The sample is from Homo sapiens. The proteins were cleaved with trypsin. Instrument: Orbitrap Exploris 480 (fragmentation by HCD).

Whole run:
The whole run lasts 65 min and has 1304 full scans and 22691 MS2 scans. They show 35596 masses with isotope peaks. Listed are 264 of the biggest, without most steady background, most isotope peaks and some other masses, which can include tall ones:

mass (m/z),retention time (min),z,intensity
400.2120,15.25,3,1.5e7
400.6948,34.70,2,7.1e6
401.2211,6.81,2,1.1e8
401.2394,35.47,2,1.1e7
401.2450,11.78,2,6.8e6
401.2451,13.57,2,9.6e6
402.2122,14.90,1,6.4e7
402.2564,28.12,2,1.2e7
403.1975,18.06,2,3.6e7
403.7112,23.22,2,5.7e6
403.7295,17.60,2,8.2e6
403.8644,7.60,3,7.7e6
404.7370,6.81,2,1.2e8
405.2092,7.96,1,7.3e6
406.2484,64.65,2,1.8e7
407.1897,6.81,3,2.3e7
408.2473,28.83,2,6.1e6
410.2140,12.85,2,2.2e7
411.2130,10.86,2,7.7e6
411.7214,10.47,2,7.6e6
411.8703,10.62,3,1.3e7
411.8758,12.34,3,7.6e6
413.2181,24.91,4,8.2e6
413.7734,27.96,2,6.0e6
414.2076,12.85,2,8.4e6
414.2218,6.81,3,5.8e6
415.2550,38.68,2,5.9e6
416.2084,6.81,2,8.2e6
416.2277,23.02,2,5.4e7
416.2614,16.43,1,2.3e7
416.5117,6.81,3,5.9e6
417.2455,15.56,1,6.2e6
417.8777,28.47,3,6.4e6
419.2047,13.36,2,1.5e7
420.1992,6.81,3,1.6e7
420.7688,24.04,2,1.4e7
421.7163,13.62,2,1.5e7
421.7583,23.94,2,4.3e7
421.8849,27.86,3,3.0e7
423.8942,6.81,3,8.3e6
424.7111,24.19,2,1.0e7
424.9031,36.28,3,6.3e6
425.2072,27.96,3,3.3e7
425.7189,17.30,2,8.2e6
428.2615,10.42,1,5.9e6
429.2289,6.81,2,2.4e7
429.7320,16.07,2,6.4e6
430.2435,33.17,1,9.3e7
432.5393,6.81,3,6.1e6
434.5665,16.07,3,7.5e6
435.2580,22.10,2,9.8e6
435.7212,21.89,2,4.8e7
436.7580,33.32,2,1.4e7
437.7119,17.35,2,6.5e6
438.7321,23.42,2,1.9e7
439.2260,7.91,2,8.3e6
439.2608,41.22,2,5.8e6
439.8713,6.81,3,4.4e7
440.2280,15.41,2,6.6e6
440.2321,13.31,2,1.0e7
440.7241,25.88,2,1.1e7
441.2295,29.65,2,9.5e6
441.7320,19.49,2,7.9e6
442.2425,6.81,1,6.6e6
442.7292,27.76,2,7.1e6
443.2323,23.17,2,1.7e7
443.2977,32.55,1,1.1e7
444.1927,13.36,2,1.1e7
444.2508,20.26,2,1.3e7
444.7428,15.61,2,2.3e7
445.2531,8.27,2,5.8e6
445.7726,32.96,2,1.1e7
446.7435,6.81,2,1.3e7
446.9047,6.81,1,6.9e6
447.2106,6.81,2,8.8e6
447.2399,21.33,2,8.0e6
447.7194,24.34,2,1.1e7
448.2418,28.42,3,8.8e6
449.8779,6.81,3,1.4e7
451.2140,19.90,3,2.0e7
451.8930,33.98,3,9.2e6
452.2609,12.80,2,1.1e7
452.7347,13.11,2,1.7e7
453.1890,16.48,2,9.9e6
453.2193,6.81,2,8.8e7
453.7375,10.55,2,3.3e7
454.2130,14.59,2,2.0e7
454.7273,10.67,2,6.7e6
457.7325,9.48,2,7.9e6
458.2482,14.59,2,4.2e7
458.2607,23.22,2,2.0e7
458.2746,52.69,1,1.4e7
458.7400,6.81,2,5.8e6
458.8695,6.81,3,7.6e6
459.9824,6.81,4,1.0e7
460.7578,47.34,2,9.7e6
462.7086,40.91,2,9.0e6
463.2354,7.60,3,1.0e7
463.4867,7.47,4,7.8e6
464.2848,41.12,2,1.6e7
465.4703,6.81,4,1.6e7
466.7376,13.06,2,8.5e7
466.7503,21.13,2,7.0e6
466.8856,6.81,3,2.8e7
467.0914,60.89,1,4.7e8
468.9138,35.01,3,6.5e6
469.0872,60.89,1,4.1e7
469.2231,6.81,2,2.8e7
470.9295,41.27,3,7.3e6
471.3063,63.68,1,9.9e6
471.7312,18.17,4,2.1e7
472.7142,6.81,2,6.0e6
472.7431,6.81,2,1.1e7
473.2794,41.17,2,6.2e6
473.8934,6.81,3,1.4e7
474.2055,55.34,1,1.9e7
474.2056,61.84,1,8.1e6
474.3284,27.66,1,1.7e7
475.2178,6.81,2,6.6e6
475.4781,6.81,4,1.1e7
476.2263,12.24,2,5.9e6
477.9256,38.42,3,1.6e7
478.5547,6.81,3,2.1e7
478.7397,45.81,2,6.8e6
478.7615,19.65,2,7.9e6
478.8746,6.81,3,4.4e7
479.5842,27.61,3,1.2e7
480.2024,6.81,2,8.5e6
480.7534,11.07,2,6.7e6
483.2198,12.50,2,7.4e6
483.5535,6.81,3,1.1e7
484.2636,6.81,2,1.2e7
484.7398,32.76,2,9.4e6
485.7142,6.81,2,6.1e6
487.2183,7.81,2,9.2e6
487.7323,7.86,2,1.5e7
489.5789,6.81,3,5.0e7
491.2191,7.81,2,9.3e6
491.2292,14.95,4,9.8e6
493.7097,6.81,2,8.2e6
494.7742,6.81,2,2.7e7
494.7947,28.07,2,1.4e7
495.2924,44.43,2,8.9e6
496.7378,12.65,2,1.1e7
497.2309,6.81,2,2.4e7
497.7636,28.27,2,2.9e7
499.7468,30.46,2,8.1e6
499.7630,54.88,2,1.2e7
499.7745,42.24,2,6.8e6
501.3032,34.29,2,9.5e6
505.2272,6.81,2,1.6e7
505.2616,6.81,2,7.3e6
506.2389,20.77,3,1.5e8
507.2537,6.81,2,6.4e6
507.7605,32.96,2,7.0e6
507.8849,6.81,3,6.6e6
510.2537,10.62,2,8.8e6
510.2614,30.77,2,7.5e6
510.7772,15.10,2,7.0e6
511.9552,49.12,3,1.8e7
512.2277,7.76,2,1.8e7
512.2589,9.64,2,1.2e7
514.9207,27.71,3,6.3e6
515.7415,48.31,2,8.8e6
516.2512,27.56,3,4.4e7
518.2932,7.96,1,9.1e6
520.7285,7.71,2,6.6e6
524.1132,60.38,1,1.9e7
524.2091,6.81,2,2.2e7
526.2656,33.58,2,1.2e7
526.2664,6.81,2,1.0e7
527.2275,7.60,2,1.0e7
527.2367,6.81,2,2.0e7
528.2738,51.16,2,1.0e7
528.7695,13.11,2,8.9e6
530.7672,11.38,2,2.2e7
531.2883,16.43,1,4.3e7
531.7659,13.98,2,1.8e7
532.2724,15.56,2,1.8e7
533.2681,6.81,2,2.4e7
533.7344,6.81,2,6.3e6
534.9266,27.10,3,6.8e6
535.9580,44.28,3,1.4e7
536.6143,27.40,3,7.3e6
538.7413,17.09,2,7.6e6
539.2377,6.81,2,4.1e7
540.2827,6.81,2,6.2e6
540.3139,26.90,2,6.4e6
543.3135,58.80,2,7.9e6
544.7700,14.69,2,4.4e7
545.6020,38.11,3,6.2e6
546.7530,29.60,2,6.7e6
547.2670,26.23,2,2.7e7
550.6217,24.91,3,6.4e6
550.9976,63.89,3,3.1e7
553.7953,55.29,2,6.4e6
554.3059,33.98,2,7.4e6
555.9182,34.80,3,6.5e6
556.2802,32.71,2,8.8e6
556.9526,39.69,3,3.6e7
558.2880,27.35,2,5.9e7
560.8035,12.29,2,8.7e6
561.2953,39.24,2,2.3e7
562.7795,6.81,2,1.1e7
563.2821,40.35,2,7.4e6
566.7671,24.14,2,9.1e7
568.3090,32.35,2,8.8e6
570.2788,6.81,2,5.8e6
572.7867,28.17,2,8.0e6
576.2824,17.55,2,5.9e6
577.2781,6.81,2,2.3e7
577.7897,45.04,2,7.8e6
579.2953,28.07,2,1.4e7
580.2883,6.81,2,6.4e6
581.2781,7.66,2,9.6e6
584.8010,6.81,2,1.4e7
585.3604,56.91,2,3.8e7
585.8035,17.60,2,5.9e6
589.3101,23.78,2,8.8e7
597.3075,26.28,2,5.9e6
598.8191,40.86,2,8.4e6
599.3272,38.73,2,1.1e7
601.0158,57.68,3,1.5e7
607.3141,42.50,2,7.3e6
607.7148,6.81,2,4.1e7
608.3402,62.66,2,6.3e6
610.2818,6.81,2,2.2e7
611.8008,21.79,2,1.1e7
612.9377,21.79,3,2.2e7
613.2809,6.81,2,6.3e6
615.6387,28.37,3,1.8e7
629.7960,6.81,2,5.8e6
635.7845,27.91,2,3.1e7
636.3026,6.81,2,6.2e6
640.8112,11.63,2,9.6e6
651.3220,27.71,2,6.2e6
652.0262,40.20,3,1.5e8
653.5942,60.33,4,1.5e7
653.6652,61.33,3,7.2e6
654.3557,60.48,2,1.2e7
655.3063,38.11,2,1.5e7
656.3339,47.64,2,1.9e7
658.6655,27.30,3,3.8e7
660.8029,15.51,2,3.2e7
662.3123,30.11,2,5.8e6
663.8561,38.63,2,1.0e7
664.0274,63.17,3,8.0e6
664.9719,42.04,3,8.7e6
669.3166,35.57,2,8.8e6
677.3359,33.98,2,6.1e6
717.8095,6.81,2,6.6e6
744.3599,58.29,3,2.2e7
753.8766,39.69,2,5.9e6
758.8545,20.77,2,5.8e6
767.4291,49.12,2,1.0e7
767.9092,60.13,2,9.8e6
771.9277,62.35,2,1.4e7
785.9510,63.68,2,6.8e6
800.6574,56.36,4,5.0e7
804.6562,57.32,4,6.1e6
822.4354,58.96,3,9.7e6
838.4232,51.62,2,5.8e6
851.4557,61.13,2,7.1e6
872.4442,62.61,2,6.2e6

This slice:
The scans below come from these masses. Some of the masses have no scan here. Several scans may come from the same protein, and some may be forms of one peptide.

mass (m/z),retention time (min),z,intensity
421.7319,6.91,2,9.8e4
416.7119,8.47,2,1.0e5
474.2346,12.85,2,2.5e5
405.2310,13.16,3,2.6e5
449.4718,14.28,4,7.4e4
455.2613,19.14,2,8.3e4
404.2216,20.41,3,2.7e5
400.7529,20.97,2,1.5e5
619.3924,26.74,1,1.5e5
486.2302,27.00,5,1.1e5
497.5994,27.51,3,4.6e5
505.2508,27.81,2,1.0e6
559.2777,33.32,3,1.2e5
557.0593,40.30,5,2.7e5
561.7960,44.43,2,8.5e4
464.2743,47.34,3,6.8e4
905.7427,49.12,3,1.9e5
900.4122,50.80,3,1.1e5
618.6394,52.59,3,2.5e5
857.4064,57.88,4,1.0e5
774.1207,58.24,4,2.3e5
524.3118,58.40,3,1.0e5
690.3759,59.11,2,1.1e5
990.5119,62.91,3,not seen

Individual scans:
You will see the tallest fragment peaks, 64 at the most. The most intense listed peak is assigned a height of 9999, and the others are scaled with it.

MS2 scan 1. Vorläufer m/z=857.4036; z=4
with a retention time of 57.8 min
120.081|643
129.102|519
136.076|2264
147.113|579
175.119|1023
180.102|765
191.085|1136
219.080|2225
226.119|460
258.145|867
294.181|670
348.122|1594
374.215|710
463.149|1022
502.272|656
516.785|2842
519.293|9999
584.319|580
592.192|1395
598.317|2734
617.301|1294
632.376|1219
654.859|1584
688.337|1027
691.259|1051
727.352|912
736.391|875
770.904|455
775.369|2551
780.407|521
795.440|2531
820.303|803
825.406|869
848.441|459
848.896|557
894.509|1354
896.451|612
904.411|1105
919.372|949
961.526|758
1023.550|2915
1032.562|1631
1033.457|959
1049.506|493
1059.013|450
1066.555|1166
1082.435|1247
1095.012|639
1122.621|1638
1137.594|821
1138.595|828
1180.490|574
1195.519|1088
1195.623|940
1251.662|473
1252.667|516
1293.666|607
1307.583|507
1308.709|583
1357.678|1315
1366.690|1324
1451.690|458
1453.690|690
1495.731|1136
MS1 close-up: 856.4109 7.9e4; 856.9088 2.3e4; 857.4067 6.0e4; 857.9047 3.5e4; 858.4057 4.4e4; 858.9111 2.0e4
Best match: AFIHHELLAYLYSSADQSSLM(ox)EESADQAQR (99%)
What each peak is: {"120.081": "imm F", "136.076": "imm Y", "175.119": "y1", "374.215": "y3", "502.272": "y4", "516.785": "b9++", "598.317": "b10++", "617.301": "y5", "654.859": "b11++", "688.337": "y6", "736.391": "b12++", "770.904": "b13-H2O++", "775.369": "y7", "848.441": "b7", "904.411": "y8", "961.526": "b8", "1032.562": "b9", "1033.457": "y9", "1180.490": "y10", "1195.623": "b10", "1308.709": "b11"}

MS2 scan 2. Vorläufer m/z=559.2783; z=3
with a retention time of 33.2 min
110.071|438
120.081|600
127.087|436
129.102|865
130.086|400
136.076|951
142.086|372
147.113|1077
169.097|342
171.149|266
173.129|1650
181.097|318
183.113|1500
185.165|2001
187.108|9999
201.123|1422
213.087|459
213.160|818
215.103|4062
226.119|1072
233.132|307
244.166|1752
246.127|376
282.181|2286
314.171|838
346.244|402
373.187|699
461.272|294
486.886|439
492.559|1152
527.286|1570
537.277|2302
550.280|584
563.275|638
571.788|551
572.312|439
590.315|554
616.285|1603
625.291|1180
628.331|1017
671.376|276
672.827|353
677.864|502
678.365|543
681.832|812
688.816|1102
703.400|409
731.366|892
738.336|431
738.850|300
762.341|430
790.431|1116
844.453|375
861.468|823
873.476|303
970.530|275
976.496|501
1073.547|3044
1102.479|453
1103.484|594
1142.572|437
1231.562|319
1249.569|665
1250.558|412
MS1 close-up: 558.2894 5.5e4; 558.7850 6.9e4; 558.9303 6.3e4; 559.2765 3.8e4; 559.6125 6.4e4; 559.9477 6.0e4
Best match: DVVIC(cam)P(ox)DASLEDAKK (55%) / anything else (45%)
What each peak is: {"129.102": "y1-H2O", "130.086": "y1-NH3", "147.113": "y1", "173.129": "int SL-CO", "183.113": "int SL-H2O", "185.165": "int VI-CO", "187.108": "a2", "201.123": "int SL", "213.160": "int VI", "215.103": "b2", "314.171": "b3", "346.244": "y3", "461.272": "y4", "590.315": "y5", "616.285": "y11-H2O++", "625.291": "y11++", "672.827": "y12-H2O++", "681.832": "y12++", "703.400": "y6", "731.366": "y13++", "790.431": "y7", "861.468": "y8", "976.496": "y9", "1231.562": "y11-H2O", "1249.569": "y11"}

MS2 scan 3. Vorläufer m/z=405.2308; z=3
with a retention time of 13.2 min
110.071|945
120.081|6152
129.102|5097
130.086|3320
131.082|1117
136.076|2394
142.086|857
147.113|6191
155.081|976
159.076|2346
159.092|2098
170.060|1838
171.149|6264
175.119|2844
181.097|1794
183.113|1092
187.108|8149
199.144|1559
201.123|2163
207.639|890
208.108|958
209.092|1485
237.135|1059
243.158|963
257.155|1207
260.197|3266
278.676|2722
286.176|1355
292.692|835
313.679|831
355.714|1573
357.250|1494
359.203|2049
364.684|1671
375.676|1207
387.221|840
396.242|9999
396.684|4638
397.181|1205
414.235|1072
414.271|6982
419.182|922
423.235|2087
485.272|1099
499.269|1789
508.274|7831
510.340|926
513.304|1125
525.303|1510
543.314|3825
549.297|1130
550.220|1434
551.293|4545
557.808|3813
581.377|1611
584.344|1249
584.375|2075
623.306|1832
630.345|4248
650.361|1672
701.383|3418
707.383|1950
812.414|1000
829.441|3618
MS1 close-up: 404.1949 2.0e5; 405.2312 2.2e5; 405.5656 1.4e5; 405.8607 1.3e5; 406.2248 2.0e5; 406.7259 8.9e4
Best match: ASASLLDAQPLK (99%)
What each peak is: {"129.102": "y1-H2O", "130.086": "y1-NH3", "131.082": "a2", "147.113": "y1", "159.076": "b2", "243.158": "y4++", "260.197": "y2", "278.676": "y5++", "357.250": "y3", "525.303": "b6-H2O", "543.314": "b6"}

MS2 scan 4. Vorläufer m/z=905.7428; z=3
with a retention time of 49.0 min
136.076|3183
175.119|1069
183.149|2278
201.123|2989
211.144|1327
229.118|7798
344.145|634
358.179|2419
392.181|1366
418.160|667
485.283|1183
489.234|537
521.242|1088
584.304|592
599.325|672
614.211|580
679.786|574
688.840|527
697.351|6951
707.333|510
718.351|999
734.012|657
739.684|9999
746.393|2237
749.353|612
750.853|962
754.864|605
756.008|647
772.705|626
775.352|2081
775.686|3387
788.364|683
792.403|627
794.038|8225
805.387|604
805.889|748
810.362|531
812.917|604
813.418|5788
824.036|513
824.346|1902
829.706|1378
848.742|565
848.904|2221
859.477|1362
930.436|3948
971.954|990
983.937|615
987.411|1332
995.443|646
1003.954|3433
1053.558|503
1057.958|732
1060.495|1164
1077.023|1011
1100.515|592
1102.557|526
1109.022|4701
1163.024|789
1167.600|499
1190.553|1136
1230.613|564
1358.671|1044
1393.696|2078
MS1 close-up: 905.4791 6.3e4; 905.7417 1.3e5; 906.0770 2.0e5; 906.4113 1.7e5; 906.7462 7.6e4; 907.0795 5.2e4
Best match: VEYPIM(ox)YSTDP(ox)ENGHIFNC(cam)IQR (20%) / VEYPIM(ox)YSTDPENGH(ox)IFNC(cam)IQR (15%) / anything else (65%)
These differ only in where the modification sits.
What each peak is, assuming the first: {"136.076": "imm Y", "175.119": "y1", "201.123": "a2", "229.118": "b2", "392.181": "b3", "489.234": "b4", "584.304": "b5-H2O", "749.353": "b6", "750.853": "y12++", "775.352": "y19+++", "775.686": "y19+++ 13C", "829.706": "y20+++", "983.937": "y16++"}

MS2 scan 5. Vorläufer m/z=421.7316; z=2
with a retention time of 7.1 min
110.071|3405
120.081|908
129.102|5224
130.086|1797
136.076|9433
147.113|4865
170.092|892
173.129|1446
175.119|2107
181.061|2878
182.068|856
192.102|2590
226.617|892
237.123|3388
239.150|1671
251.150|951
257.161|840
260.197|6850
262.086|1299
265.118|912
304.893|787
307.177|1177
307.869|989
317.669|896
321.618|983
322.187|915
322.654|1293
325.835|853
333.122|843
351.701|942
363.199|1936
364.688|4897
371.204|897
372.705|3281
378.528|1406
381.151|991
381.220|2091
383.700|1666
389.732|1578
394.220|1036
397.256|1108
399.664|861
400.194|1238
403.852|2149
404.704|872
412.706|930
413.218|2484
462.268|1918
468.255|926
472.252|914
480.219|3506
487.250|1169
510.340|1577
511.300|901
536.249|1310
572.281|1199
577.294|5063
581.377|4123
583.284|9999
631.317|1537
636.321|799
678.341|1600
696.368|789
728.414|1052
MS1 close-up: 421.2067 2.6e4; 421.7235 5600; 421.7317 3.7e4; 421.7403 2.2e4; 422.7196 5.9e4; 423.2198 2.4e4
Best match: NM(ox)ALHLK (99%)
What each peak is: {"110.071": "imm H", "129.102": "y1-H2O", "130.086": "y1-NH3", "147.113": "y1", "260.197": "y2", "262.086": "b2", "322.187": "int ALH", "333.122": "b3", "389.732": "precursor-CH4SO++", "397.256": "y3", "413.218": "precursor-NH3++", "510.340": "y4", "581.377": "y5", "678.341": "b6-H2O", "728.414": "y6"}

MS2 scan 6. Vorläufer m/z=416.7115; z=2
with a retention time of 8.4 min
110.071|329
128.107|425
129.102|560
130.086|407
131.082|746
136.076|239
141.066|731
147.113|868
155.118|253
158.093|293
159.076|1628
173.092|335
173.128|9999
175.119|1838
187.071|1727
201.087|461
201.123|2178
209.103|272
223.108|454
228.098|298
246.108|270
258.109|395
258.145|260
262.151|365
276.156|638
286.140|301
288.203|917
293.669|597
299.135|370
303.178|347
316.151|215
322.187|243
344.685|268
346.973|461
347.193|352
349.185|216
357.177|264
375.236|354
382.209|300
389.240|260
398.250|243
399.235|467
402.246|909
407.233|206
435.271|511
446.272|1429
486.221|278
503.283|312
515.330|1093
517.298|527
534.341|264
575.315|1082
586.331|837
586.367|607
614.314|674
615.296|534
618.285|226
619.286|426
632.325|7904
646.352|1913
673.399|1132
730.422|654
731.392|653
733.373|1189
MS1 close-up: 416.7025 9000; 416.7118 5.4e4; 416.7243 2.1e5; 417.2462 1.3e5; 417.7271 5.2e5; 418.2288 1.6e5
Best match: GEAEALSR (99%)
What each peak is: {"158.093": "y1-NH3", "159.076": "a2", "175.119": "y1", "187.071": "b2", "258.109": "b3", "262.151": "y2", "375.236": "y3", "446.272": "y4", "575.315": "y5", "646.352": "y6"}
Probably mixed in: TGSALVQR (2+, m/z 416.24): b3 246.108, y2 303.178, y3 402.246, y4 515.330, y5 586.367, y6 673.399, y7 730.422

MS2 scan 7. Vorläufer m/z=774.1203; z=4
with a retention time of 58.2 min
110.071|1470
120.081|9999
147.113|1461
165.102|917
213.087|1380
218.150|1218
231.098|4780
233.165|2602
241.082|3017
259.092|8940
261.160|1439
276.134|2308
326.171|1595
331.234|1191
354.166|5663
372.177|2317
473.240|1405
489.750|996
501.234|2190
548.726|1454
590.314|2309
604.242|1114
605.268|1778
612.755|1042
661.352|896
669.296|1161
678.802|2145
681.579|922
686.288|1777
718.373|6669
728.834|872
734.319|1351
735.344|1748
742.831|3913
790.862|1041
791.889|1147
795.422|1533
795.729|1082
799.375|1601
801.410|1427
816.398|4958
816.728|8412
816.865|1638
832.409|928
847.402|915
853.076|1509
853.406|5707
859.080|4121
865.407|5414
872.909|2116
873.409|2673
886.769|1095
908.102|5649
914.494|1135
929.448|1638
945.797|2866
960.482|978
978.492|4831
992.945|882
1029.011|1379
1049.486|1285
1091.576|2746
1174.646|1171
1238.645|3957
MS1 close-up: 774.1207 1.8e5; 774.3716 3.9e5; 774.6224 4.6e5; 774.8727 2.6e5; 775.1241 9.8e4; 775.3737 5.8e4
Best match: EELFQGDAFHQSDTHIFIIM(ox)GASGDLAK (99%)
What each peak is: {"110.071": "imm H", "120.081": "imm F", "147.113": "y1", "218.150": "y2", "231.098": "a2", "233.165": "int LF-CO", "241.082": "b2-H2O", "259.092": "b2", "261.160": "int LF", "276.134": "int FQ", "331.234": "y3", "354.166": "b3-H2O", "372.177": "b3", "489.750": "y10++", "501.234": "b4-H2O", "590.314": "y6", "661.352": "y7", "718.373": "y8", "795.422": "y15++", "801.410": "y9-CH4SO", "816.398": "y23+++", "816.728": "y23+++ 13C", "847.402": "y9-H2O", "859.080": "y24+++", "865.407": "y9", "908.102": "y25+++", "914.494": "y10-CH4SO", "945.797": "y26+++", "960.482": "y18++", "978.492": "y10", "992.945": "b17-H2O++", "1029.011": "y19++", "1049.486": "b18-H2O++", "1091.576": "y11", "1174.646": "y12-CH4SO", "1238.645": "y12"}

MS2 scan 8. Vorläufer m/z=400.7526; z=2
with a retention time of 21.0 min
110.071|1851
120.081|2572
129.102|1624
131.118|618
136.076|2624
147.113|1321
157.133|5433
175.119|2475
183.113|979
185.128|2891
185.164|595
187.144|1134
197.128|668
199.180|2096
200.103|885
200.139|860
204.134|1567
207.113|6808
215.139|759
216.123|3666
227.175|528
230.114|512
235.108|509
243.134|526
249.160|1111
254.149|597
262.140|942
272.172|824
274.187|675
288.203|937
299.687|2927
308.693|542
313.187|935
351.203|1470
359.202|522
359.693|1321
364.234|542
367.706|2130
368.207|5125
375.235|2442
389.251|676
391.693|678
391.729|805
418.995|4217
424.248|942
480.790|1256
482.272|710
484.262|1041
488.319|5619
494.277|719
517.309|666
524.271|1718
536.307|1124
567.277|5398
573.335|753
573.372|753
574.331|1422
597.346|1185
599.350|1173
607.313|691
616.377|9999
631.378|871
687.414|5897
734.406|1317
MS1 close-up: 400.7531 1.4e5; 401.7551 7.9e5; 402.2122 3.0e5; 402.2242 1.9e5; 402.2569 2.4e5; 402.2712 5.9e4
Best match: LAQLTRV (85%) / LAQLLSR (15%)
The fragments do not clearly separate these candidates.
What each peak is, assuming the first: {"157.133": "a2", "185.128": "b2", "274.187": "y2", "299.687": "y5-H2O++", "308.693": "y5++", "313.187": "b3", "375.235": "y3", "488.319": "y4", "599.350": "y5-NH3", "616.377": "y5", "687.414": "y6"}

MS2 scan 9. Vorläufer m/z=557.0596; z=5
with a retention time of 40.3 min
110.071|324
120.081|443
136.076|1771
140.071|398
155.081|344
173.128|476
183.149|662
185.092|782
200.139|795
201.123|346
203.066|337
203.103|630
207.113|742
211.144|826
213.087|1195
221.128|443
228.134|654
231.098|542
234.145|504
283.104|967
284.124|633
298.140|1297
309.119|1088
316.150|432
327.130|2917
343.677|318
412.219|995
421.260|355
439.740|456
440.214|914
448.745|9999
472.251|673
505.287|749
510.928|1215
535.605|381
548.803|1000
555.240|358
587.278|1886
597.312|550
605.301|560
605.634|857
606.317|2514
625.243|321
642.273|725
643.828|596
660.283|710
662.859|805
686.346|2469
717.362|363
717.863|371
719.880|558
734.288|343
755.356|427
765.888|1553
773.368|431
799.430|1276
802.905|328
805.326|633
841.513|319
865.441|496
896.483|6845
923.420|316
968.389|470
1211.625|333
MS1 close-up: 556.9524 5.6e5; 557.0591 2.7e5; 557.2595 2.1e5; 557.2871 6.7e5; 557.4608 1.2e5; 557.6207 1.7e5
Best match: AYFHNGDYPGEPFILHHSTSYNSK (90%)
What each peak is: {"110.071": "imm H", "120.081": "imm F", "136.076": "imm Y", "207.113": "a2", "234.145": "y2", "510.928": "y13+++", "605.301": "y16+++", "605.634": "y16+++ 13C", "643.828": "y11++", "717.362": "y12++", "717.863": "y12++ 13C", "765.888": "y13++", "805.326": "b7", "923.420": "y8", "968.389": "b8"}
Probably mixed in: ETNLDSLPLVDTHSK (3+, m/z 556.95): b2 231.098, y4 472.251, y5 587.278, b6 660.283, y6 686.346, b7 773.368, y7 799.430, y8 896.483, y11 1211.625

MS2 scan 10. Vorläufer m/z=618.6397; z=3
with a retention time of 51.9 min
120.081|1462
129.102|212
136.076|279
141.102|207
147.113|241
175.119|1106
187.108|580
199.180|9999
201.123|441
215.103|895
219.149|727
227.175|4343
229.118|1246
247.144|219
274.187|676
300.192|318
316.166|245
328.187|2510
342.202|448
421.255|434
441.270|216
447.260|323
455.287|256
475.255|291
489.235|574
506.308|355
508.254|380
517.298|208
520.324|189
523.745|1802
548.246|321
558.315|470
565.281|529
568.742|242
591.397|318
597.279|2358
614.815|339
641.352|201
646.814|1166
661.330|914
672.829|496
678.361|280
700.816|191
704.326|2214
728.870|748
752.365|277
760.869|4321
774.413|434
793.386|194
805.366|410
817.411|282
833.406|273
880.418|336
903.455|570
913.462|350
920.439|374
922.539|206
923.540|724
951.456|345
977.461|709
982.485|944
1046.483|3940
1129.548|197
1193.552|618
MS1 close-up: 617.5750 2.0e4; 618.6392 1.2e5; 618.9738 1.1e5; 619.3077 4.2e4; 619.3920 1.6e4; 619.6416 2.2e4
Best match: unassigned

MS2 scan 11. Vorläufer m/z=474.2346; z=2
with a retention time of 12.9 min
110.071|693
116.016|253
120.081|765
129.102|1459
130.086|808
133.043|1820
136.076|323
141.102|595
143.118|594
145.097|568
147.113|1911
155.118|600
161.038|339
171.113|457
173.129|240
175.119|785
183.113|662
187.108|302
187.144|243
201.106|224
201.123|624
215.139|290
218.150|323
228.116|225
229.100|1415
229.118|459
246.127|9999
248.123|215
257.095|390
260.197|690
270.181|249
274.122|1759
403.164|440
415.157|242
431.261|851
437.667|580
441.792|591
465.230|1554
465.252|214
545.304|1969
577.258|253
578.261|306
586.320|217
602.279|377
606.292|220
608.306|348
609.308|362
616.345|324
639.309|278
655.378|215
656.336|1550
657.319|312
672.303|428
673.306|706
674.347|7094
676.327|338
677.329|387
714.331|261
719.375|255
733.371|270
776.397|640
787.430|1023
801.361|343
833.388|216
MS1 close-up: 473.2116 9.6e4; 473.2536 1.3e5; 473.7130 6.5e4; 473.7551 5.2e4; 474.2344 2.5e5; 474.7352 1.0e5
Best match: C(cam)LENGNLK (99%)
What each peak is: {"129.102": "y1-H2O", "130.086": "y1-NH3", "133.043": "a1", "147.113": "y1", "246.127": "a2", "260.197": "y2", "274.122": "b2", "403.164": "b3", "415.157": "int ENGN", "431.261": "y4", "465.230": "precursor-H2O++", "545.304": "y5", "656.336": "y6-H2O", "657.319": "y6-NH3", "674.347": "y6", "787.430": "y7", "801.361": "b7"}

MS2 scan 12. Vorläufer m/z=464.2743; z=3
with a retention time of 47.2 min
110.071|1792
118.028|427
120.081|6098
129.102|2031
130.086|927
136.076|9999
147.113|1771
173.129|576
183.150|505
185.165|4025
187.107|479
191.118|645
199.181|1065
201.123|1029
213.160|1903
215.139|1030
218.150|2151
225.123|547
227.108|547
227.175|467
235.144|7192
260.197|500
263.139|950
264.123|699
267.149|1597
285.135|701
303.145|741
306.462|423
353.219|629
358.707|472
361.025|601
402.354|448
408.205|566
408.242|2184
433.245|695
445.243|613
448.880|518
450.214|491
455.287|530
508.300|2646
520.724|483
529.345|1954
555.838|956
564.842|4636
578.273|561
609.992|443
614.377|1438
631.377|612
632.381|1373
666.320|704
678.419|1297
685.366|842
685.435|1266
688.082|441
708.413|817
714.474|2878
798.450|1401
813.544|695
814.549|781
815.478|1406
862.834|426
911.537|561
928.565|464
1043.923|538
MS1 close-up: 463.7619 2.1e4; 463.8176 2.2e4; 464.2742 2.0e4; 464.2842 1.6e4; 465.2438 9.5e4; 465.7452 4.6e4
Best match: YVLSLHAYIIAK (99%)
What each peak is: {"110.071": "imm H", "129.102": "y1-H2O", "130.086": "y1-NH3", "136.076": "imm Y", "147.113": "y1", "185.165": "int VL-CO", "199.181": "int II-CO", "201.123": "y2-NH3", "213.160": "int VL", "218.150": "y2", "227.175": "int II", "235.144": "a2", "263.139": "b2", "408.242": "y7++", "445.243": "b4-H2O", "508.300": "y9++", "555.838": "y10-H2O++", "564.842": "y10++", "614.377": "y11++", "678.419": "y6", "798.450": "y7-NH3", "815.478": "y7", "911.537": "y8-NH3", "928.565": "y8"}

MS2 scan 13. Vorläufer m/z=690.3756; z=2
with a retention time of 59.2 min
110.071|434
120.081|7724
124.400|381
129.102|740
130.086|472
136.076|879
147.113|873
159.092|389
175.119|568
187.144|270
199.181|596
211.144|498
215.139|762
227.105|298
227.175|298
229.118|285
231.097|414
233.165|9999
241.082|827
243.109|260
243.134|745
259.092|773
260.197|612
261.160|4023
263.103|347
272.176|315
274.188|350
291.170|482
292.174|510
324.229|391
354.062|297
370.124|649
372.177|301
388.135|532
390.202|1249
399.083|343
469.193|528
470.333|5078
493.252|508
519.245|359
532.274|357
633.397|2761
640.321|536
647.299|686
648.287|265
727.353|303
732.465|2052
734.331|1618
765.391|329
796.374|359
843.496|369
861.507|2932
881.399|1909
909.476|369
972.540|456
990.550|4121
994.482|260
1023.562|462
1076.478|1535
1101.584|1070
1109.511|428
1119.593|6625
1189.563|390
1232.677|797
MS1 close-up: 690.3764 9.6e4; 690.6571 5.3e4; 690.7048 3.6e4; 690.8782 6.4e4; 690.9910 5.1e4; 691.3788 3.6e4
Best match: FLEEEVYPLLK (99%)
What each peak is: {"120.081": "imm F", "129.102": "y1-H2O", "130.086": "y1-NH3", "136.076": "imm Y", "147.113": "y1", "199.181": "int LL-CO", "211.144": "int PL", "215.139": "int LE-CO", "227.175": "int LL", "229.118": "int EV", "231.097": "int EE-CO", "233.165": "a2", "241.082": "int EE-H2O", "243.134": "int LE", "259.092": "int EE", "260.197": "y2", "261.160": "b2", "324.229": "int PLL", "370.124": "int EEE-H2O", "372.177": "int LEE", "388.135": "int EEE", "390.202": "b3", "470.333": "y4", "519.245": "b4", "633.397": "y5", "648.287": "b5", "732.465": "y6", "843.496": "y7-H2O", "861.507": "y7", "972.540": "y8-H2O", "990.550": "y8", "1101.584": "y9-H2O", "1119.593": "y9", "1232.677": "y10"}

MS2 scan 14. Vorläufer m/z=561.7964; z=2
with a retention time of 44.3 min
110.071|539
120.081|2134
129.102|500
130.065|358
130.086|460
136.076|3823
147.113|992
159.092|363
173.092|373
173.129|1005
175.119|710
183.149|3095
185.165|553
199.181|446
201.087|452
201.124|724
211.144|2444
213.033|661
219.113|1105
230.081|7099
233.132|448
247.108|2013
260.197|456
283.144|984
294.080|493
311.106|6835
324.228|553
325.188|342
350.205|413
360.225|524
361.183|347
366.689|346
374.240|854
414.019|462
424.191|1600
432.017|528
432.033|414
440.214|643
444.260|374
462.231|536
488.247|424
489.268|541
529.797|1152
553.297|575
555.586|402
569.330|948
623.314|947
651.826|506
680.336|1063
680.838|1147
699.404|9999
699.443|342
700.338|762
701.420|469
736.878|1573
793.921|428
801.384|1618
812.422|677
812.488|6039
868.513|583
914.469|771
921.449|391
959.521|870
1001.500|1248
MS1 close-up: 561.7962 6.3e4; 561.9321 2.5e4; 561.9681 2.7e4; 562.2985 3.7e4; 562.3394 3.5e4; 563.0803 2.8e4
Best match: YM(ox)LPLDNLK (99%)
What each peak is: {"129.102": "y1-H2O", "130.086": "y1-NH3", "136.076": "imm Y", "147.113": "y1", "183.149": "int LP-CO", "211.144": "int LP", "247.108": "b2-CH4SO", "260.197": "y2", "311.106": "b2", "324.228": "int LPL", "350.205": "y6++", "374.240": "y3", "424.191": "b3", "440.214": "int PLDN", "489.268": "y4", "529.797": "precursor-CH4SO++", "553.297": "int PLDNL", "699.404": "y6", "812.488": "y7", "959.521": "y8"}

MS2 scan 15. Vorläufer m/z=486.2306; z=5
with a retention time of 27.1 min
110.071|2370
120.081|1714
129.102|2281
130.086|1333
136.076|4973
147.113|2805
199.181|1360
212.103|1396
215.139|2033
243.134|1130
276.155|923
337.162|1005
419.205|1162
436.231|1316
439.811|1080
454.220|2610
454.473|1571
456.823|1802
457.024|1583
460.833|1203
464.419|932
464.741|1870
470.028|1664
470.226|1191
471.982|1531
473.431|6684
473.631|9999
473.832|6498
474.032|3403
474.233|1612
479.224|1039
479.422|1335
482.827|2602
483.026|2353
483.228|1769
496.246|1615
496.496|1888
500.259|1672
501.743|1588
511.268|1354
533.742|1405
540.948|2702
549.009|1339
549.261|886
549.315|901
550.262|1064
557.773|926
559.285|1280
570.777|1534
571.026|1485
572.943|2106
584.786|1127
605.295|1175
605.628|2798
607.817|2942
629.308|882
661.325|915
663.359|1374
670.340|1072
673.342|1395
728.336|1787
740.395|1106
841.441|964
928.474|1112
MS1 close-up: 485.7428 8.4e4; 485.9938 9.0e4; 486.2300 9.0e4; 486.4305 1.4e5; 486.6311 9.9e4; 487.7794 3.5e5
Best match: M(ox)PNSPAPHFAM(ox)PPIHEDHLEK (99%)
What each peak is: {"110.071": "imm H", "120.081": "imm F", "129.102": "y1-H2O", "130.086": "y1-NH3", "147.113": "y1", "276.155": "y2", "454.220": "y7++", "456.823": "y20^5", "457.024": "y20^5 13C", "473.431": "precursor-CH4SO^5", "473.631": "precursor-CH4SO^5 13C", "473.832": "precursor-CH4SO^5 13C2", "474.032": "precursor-CH4SO^5 13C3", "479.224": "b5-CH4SO", "482.827": "precursor-NH3^5", "483.026": "precursor-NH3^5 13C", "483.228": "precursor-NH3^5 13C2", "533.742": "b10++", "550.262": "b6-CH4SO", "559.285": "y9++", "572.943": "y14+++", "605.295": "y15+++", "607.817": "y10++", "661.325": "y17+++"}

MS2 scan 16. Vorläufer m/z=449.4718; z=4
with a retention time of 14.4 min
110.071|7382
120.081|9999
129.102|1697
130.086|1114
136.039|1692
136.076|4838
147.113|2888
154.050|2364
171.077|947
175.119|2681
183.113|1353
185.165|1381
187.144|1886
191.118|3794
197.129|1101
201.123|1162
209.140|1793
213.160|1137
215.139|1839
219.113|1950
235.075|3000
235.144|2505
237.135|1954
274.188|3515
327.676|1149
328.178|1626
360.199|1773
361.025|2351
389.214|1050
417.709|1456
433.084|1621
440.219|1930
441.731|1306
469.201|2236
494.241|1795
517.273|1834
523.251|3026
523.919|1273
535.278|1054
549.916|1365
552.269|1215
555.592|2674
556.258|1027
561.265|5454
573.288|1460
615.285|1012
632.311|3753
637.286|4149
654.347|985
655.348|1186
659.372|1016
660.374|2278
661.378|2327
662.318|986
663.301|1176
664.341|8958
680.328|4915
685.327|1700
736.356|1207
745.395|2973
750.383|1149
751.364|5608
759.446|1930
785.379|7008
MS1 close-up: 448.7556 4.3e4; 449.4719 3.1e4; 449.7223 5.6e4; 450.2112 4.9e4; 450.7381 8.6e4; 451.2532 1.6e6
Best match: LNSH(ox)M(ox)NALHLGSQANR (65%) / anything else (35%)
What each peak is: {"110.071": "imm H", "175.119": "y1", "360.199": "y3", "441.731": "y8++", "494.241": "y13+++", "523.251": "y14+++", "561.265": "y15+++", "615.285": "y6-NH3", "632.311": "y6", "745.395": "y7"}

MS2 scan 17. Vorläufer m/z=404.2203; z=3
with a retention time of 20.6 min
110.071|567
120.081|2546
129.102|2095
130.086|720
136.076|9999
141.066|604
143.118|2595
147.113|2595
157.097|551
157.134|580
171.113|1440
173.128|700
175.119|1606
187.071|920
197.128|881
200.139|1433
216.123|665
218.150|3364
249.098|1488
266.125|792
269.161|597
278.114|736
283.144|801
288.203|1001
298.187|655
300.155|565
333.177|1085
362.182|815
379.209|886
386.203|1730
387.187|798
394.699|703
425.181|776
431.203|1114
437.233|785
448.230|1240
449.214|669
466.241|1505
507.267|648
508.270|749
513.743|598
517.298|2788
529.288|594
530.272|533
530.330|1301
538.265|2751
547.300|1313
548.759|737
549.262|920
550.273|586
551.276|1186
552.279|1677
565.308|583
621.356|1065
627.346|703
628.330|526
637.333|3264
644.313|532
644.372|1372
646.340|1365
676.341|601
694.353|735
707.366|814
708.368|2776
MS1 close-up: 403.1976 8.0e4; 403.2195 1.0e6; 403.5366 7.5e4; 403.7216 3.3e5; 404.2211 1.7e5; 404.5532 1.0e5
Best match: QHLSVELADAK (99%)
What each peak is: {"110.071": "imm H", "129.102": "y1-H2O", "130.086": "y1-NH3", "147.113": "y1", "200.139": "y2-H2O", "218.150": "y2", "249.098": "b2-NH3", "266.125": "b2", "300.155": "int LAD", "333.177": "y3", "362.182": "b3-NH3", "379.209": "b3", "386.203": "y4-H2O", "387.187": "y4-NH3", "448.230": "b4-H2O", "449.214": "b4-NH3", "466.241": "b4", "517.298": "y5", "547.300": "b5-H2O", "565.308": "b5", "628.330": "y6-H2O", "646.340": "y6", "676.341": "b6-H2O", "694.353": "b6"}

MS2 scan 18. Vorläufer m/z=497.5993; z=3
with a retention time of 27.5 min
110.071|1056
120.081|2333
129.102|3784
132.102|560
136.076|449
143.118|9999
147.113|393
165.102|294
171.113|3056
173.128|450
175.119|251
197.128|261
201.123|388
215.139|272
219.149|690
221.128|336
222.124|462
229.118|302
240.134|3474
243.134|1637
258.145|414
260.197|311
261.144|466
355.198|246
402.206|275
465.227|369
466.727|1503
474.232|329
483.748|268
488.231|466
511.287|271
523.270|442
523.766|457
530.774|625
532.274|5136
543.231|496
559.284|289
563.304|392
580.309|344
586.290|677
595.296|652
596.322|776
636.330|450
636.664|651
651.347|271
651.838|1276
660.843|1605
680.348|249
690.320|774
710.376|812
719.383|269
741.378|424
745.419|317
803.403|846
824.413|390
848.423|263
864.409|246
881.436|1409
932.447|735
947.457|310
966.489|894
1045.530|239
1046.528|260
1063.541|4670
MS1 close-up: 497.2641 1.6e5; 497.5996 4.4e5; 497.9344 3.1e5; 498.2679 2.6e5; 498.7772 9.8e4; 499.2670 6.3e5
Best match: AVEKPPQTEHIEL (99%)
What each peak is: {"110.071": "imm H", "132.102": "y1", "143.118": "a2", "171.113": "b2", "201.123": "int VE-CO", "229.118": "int VE", "240.134": "int EK-H2O", "243.134": "y2-H2O", "258.145": "int EK", "261.144": "y2", "355.198": "int EKP", "483.748": "y8++", "511.287": "y4", "523.270": "y9-H2O++", "523.766": "y9-NH3++", "532.274": "y9++", "559.284": "b10++", "596.322": "y10++", "651.838": "y11-H2O++", "660.843": "y11++", "680.348": "b12++", "690.320": "int PPQTEH", "710.376": "y12++", "741.378": "y6", "966.489": "y8", "1045.530": "y9-H2O", "1046.528": "y9-H2O 13C", "1063.541": "y9"}

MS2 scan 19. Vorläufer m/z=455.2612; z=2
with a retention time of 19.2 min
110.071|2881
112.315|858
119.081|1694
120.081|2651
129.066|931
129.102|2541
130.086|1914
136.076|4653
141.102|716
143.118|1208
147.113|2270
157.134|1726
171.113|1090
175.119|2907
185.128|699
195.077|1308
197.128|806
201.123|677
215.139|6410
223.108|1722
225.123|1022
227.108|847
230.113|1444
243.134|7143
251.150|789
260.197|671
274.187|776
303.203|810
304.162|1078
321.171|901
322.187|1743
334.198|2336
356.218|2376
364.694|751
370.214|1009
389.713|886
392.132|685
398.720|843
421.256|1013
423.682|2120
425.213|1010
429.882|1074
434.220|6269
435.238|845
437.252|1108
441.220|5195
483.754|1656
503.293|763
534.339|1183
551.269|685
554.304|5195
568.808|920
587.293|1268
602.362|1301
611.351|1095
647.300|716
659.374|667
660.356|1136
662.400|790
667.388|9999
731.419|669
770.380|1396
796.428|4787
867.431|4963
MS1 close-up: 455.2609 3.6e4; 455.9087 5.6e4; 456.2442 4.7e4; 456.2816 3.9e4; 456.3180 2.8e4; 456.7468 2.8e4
Best match: LELLHER (99%)
What each peak is: {"110.071": "imm H", "175.119": "y1", "215.139": "a2", "225.123": "b2-H2O", "243.134": "b2", "251.150": "int LH", "304.162": "y2", "334.198": "y5++", "356.218": "b3", "389.713": "y6-H2O++", "398.720": "y6++", "441.220": "y3", "554.304": "y4", "667.388": "y5", "796.428": "y6"}

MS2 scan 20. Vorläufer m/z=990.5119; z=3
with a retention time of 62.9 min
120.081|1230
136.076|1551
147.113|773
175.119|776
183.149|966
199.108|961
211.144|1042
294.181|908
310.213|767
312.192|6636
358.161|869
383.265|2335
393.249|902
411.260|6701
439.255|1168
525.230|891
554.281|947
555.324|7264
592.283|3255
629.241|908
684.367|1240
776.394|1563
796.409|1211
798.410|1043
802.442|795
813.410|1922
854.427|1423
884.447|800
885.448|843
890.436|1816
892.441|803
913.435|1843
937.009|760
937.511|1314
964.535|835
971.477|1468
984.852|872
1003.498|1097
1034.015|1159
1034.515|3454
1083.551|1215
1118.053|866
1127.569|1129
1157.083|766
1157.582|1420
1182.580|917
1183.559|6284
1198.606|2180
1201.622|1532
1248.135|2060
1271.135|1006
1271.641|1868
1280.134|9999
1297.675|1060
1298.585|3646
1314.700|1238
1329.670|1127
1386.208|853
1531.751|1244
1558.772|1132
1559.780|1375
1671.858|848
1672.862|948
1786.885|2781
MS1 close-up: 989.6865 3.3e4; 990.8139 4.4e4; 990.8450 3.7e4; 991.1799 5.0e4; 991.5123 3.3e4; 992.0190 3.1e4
Best match: TPIVPVEDLPYTLSM(ox)VATIDSQHGIEK (90%)
What each peak is: {"136.076": "imm Y", "147.113": "y1", "199.108": "b2", "294.181": "b3-H2O", "310.213": "int PIV", "312.192": "b3", "358.161": "int EDL", "383.265": "a4", "393.249": "b4-H2O", "411.260": "b4", "554.281": "int PVEDL", "798.410": "y7", "913.435": "y8", "964.535": "b9", "1003.498": "y18++", "1127.569": "y10", "1198.606": "y11", "1248.135": "y23-CH4SO++", "1271.135": "y23-H2O++", "1271.641": "y23-H2O++ 13C", "1280.134": "y23++", "1297.675": "y12", "1329.670": "y24++", "1386.208": "y25++", "1531.751": "y14", "1672.862": "b15"}

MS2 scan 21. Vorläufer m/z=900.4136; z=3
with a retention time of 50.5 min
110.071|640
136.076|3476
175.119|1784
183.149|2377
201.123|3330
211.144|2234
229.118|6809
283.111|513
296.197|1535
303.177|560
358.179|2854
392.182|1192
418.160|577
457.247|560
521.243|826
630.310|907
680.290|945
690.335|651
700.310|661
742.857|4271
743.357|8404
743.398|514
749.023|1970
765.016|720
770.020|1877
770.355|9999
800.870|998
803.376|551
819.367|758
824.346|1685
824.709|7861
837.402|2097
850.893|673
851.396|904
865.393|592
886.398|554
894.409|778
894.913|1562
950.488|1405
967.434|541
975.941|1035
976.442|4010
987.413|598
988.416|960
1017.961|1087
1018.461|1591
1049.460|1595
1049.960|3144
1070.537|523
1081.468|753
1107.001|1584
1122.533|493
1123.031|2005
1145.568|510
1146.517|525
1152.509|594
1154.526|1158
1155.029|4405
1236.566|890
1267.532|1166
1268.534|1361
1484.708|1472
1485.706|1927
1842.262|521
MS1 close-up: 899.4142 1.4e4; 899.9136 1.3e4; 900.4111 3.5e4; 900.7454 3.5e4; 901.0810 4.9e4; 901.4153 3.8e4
Best match: VEYPIM(ox)YSTDPENGHIFNC(cam)IQR (99%)
What each peak is: {"110.071": "imm H", "136.076": "imm Y", "175.119": "y1", "201.123": "a2", "229.118": "b2", "303.177": "y2", "358.179": "int PIM(ox)", "392.182": "b3", "521.243": "int YPIM(ox)", "690.335": "y5", "742.857": "y12++", "770.020": "y19+++", "837.402": "y6", "850.893": "y14++", "851.396": "y14++ 13C", "894.409": "y15++", "894.913": "y15++ 13C", "950.488": "y7", "967.434": "y16-NH3++", "975.941": "y16++", "1049.460": "y17++", "1049.960": "y17++ 13C", "1122.533": "y19-CH4SO++", "1154.526": "y19++", "1484.708": "y12", "1485.706": "y12 13C"}

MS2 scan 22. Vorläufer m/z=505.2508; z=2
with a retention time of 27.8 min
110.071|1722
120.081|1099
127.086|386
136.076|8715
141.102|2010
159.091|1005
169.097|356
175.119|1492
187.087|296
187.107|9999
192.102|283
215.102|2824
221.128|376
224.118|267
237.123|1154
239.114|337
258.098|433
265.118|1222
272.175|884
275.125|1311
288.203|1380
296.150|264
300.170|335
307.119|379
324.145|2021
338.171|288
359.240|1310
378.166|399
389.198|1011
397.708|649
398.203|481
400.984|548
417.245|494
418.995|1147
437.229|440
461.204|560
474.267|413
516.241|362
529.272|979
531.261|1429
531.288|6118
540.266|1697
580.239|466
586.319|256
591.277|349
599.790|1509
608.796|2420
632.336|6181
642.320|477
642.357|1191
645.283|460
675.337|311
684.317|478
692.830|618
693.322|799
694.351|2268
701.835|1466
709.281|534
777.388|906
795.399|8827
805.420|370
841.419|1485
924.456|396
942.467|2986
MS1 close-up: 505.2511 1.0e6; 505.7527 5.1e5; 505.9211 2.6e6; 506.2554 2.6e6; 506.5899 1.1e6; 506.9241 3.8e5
Best match: DVYTGDALR (99%)
What each peak is: {"136.076": "imm Y", "175.119": "y1", "187.107": "a2", "215.102": "b2", "237.123": "int YT-CO", "265.118": "int YT", "288.203": "y2", "359.240": "y3", "378.166": "b3", "389.198": "y7-H2O++", "398.203": "y7++", "461.204": "b4-H2O", "474.267": "y4", "531.288": "y5", "632.336": "y6", "777.388": "y7-H2O", "795.399": "y7"}
Probably mixed in: SRLGDLYEEEM(ox)R (3+, m/z 505.24): b5 529.272, y4 580.239, b6 642.357, y5 709.281, b7 805.420

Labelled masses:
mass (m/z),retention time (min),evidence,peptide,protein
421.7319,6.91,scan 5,NM(ox)ALHLK,CCDC88A
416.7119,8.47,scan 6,GEAEALSR,PYM1
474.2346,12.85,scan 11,C(cam)LENGNLK,DHRS7
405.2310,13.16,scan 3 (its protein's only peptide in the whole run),ASASLLDAQPLK,TTLL8 (rests on one peptide)
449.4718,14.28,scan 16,LNSH(ox)M(ox)NALHLGSQANR (uncertain),"G6PD, if the peptide is right"
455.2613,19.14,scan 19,LELLHER,CCDC88A
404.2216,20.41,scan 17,QHLSVELADAK,CCDC88A
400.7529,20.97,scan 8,LAQLTRV,HK3
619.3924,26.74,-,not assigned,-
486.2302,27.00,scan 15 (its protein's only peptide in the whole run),M(ox)PNSPAPHFAM(ox)PPIHEDHLEK,CRYBG1 (rests on one peptide)
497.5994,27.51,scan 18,AVEKPPQTEHIEL,CES1
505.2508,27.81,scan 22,DVYTGDALR,PSMB1
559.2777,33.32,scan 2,DVVIC(cam)P(ox)DASLEDAKK (uncertain),"PARK7, if the peptide is right"
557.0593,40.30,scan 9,AYFHNGDYPGEPFILHHSTSYNSK,PTPRC
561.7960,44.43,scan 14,YM(ox)LPLDNLK,DNM2 (or a close relative)
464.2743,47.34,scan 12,YVLSLHAYIIAK,PTPRC
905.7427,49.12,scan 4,VEYPIM(ox)YSTDP(ox)ENGHIFNC(cam)IQR (only a guess),"MGST3, if the peptide is right"
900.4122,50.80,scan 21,VEYPIM(ox)YSTDPENGHIFNC(cam)IQR,MGST3
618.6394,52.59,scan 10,not assigned,-
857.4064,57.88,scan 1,AFIHHELLAYLYSSADQSSLM(ox)EESADQAQR,DNM2
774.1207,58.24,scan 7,EELFQGDAFHQSDTHIFIIM(ox)GASGDLAK,G6PD
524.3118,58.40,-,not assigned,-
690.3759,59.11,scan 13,FLEEEVYPLLK,ADSL
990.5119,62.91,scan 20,TPIVPVEDLPYTLSM(ox)VATIDSQHGIEK,VWA5A

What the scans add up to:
- Scans 1 and 14: 2 peptides of Dynamin-2 (DNM2, P50570). These scans cover residues 563-571 and 689-718 of its 870 residues. 1 of the peptides could also come from a close relative.
- Scans 5, 17 and 19: 3 peptides of Girdin (CCDC88A, Q3V6T2). These scans cover residues 192-198, 247-257 and 1163-1169 of its 1871 residues.
- Scans 9 and 12: 2 peptides of Receptor-type tyrosine-protein phosphatase C (PTPRC, P08575). These scans cover residues 455-466 and 554-577 of its 1306 residues.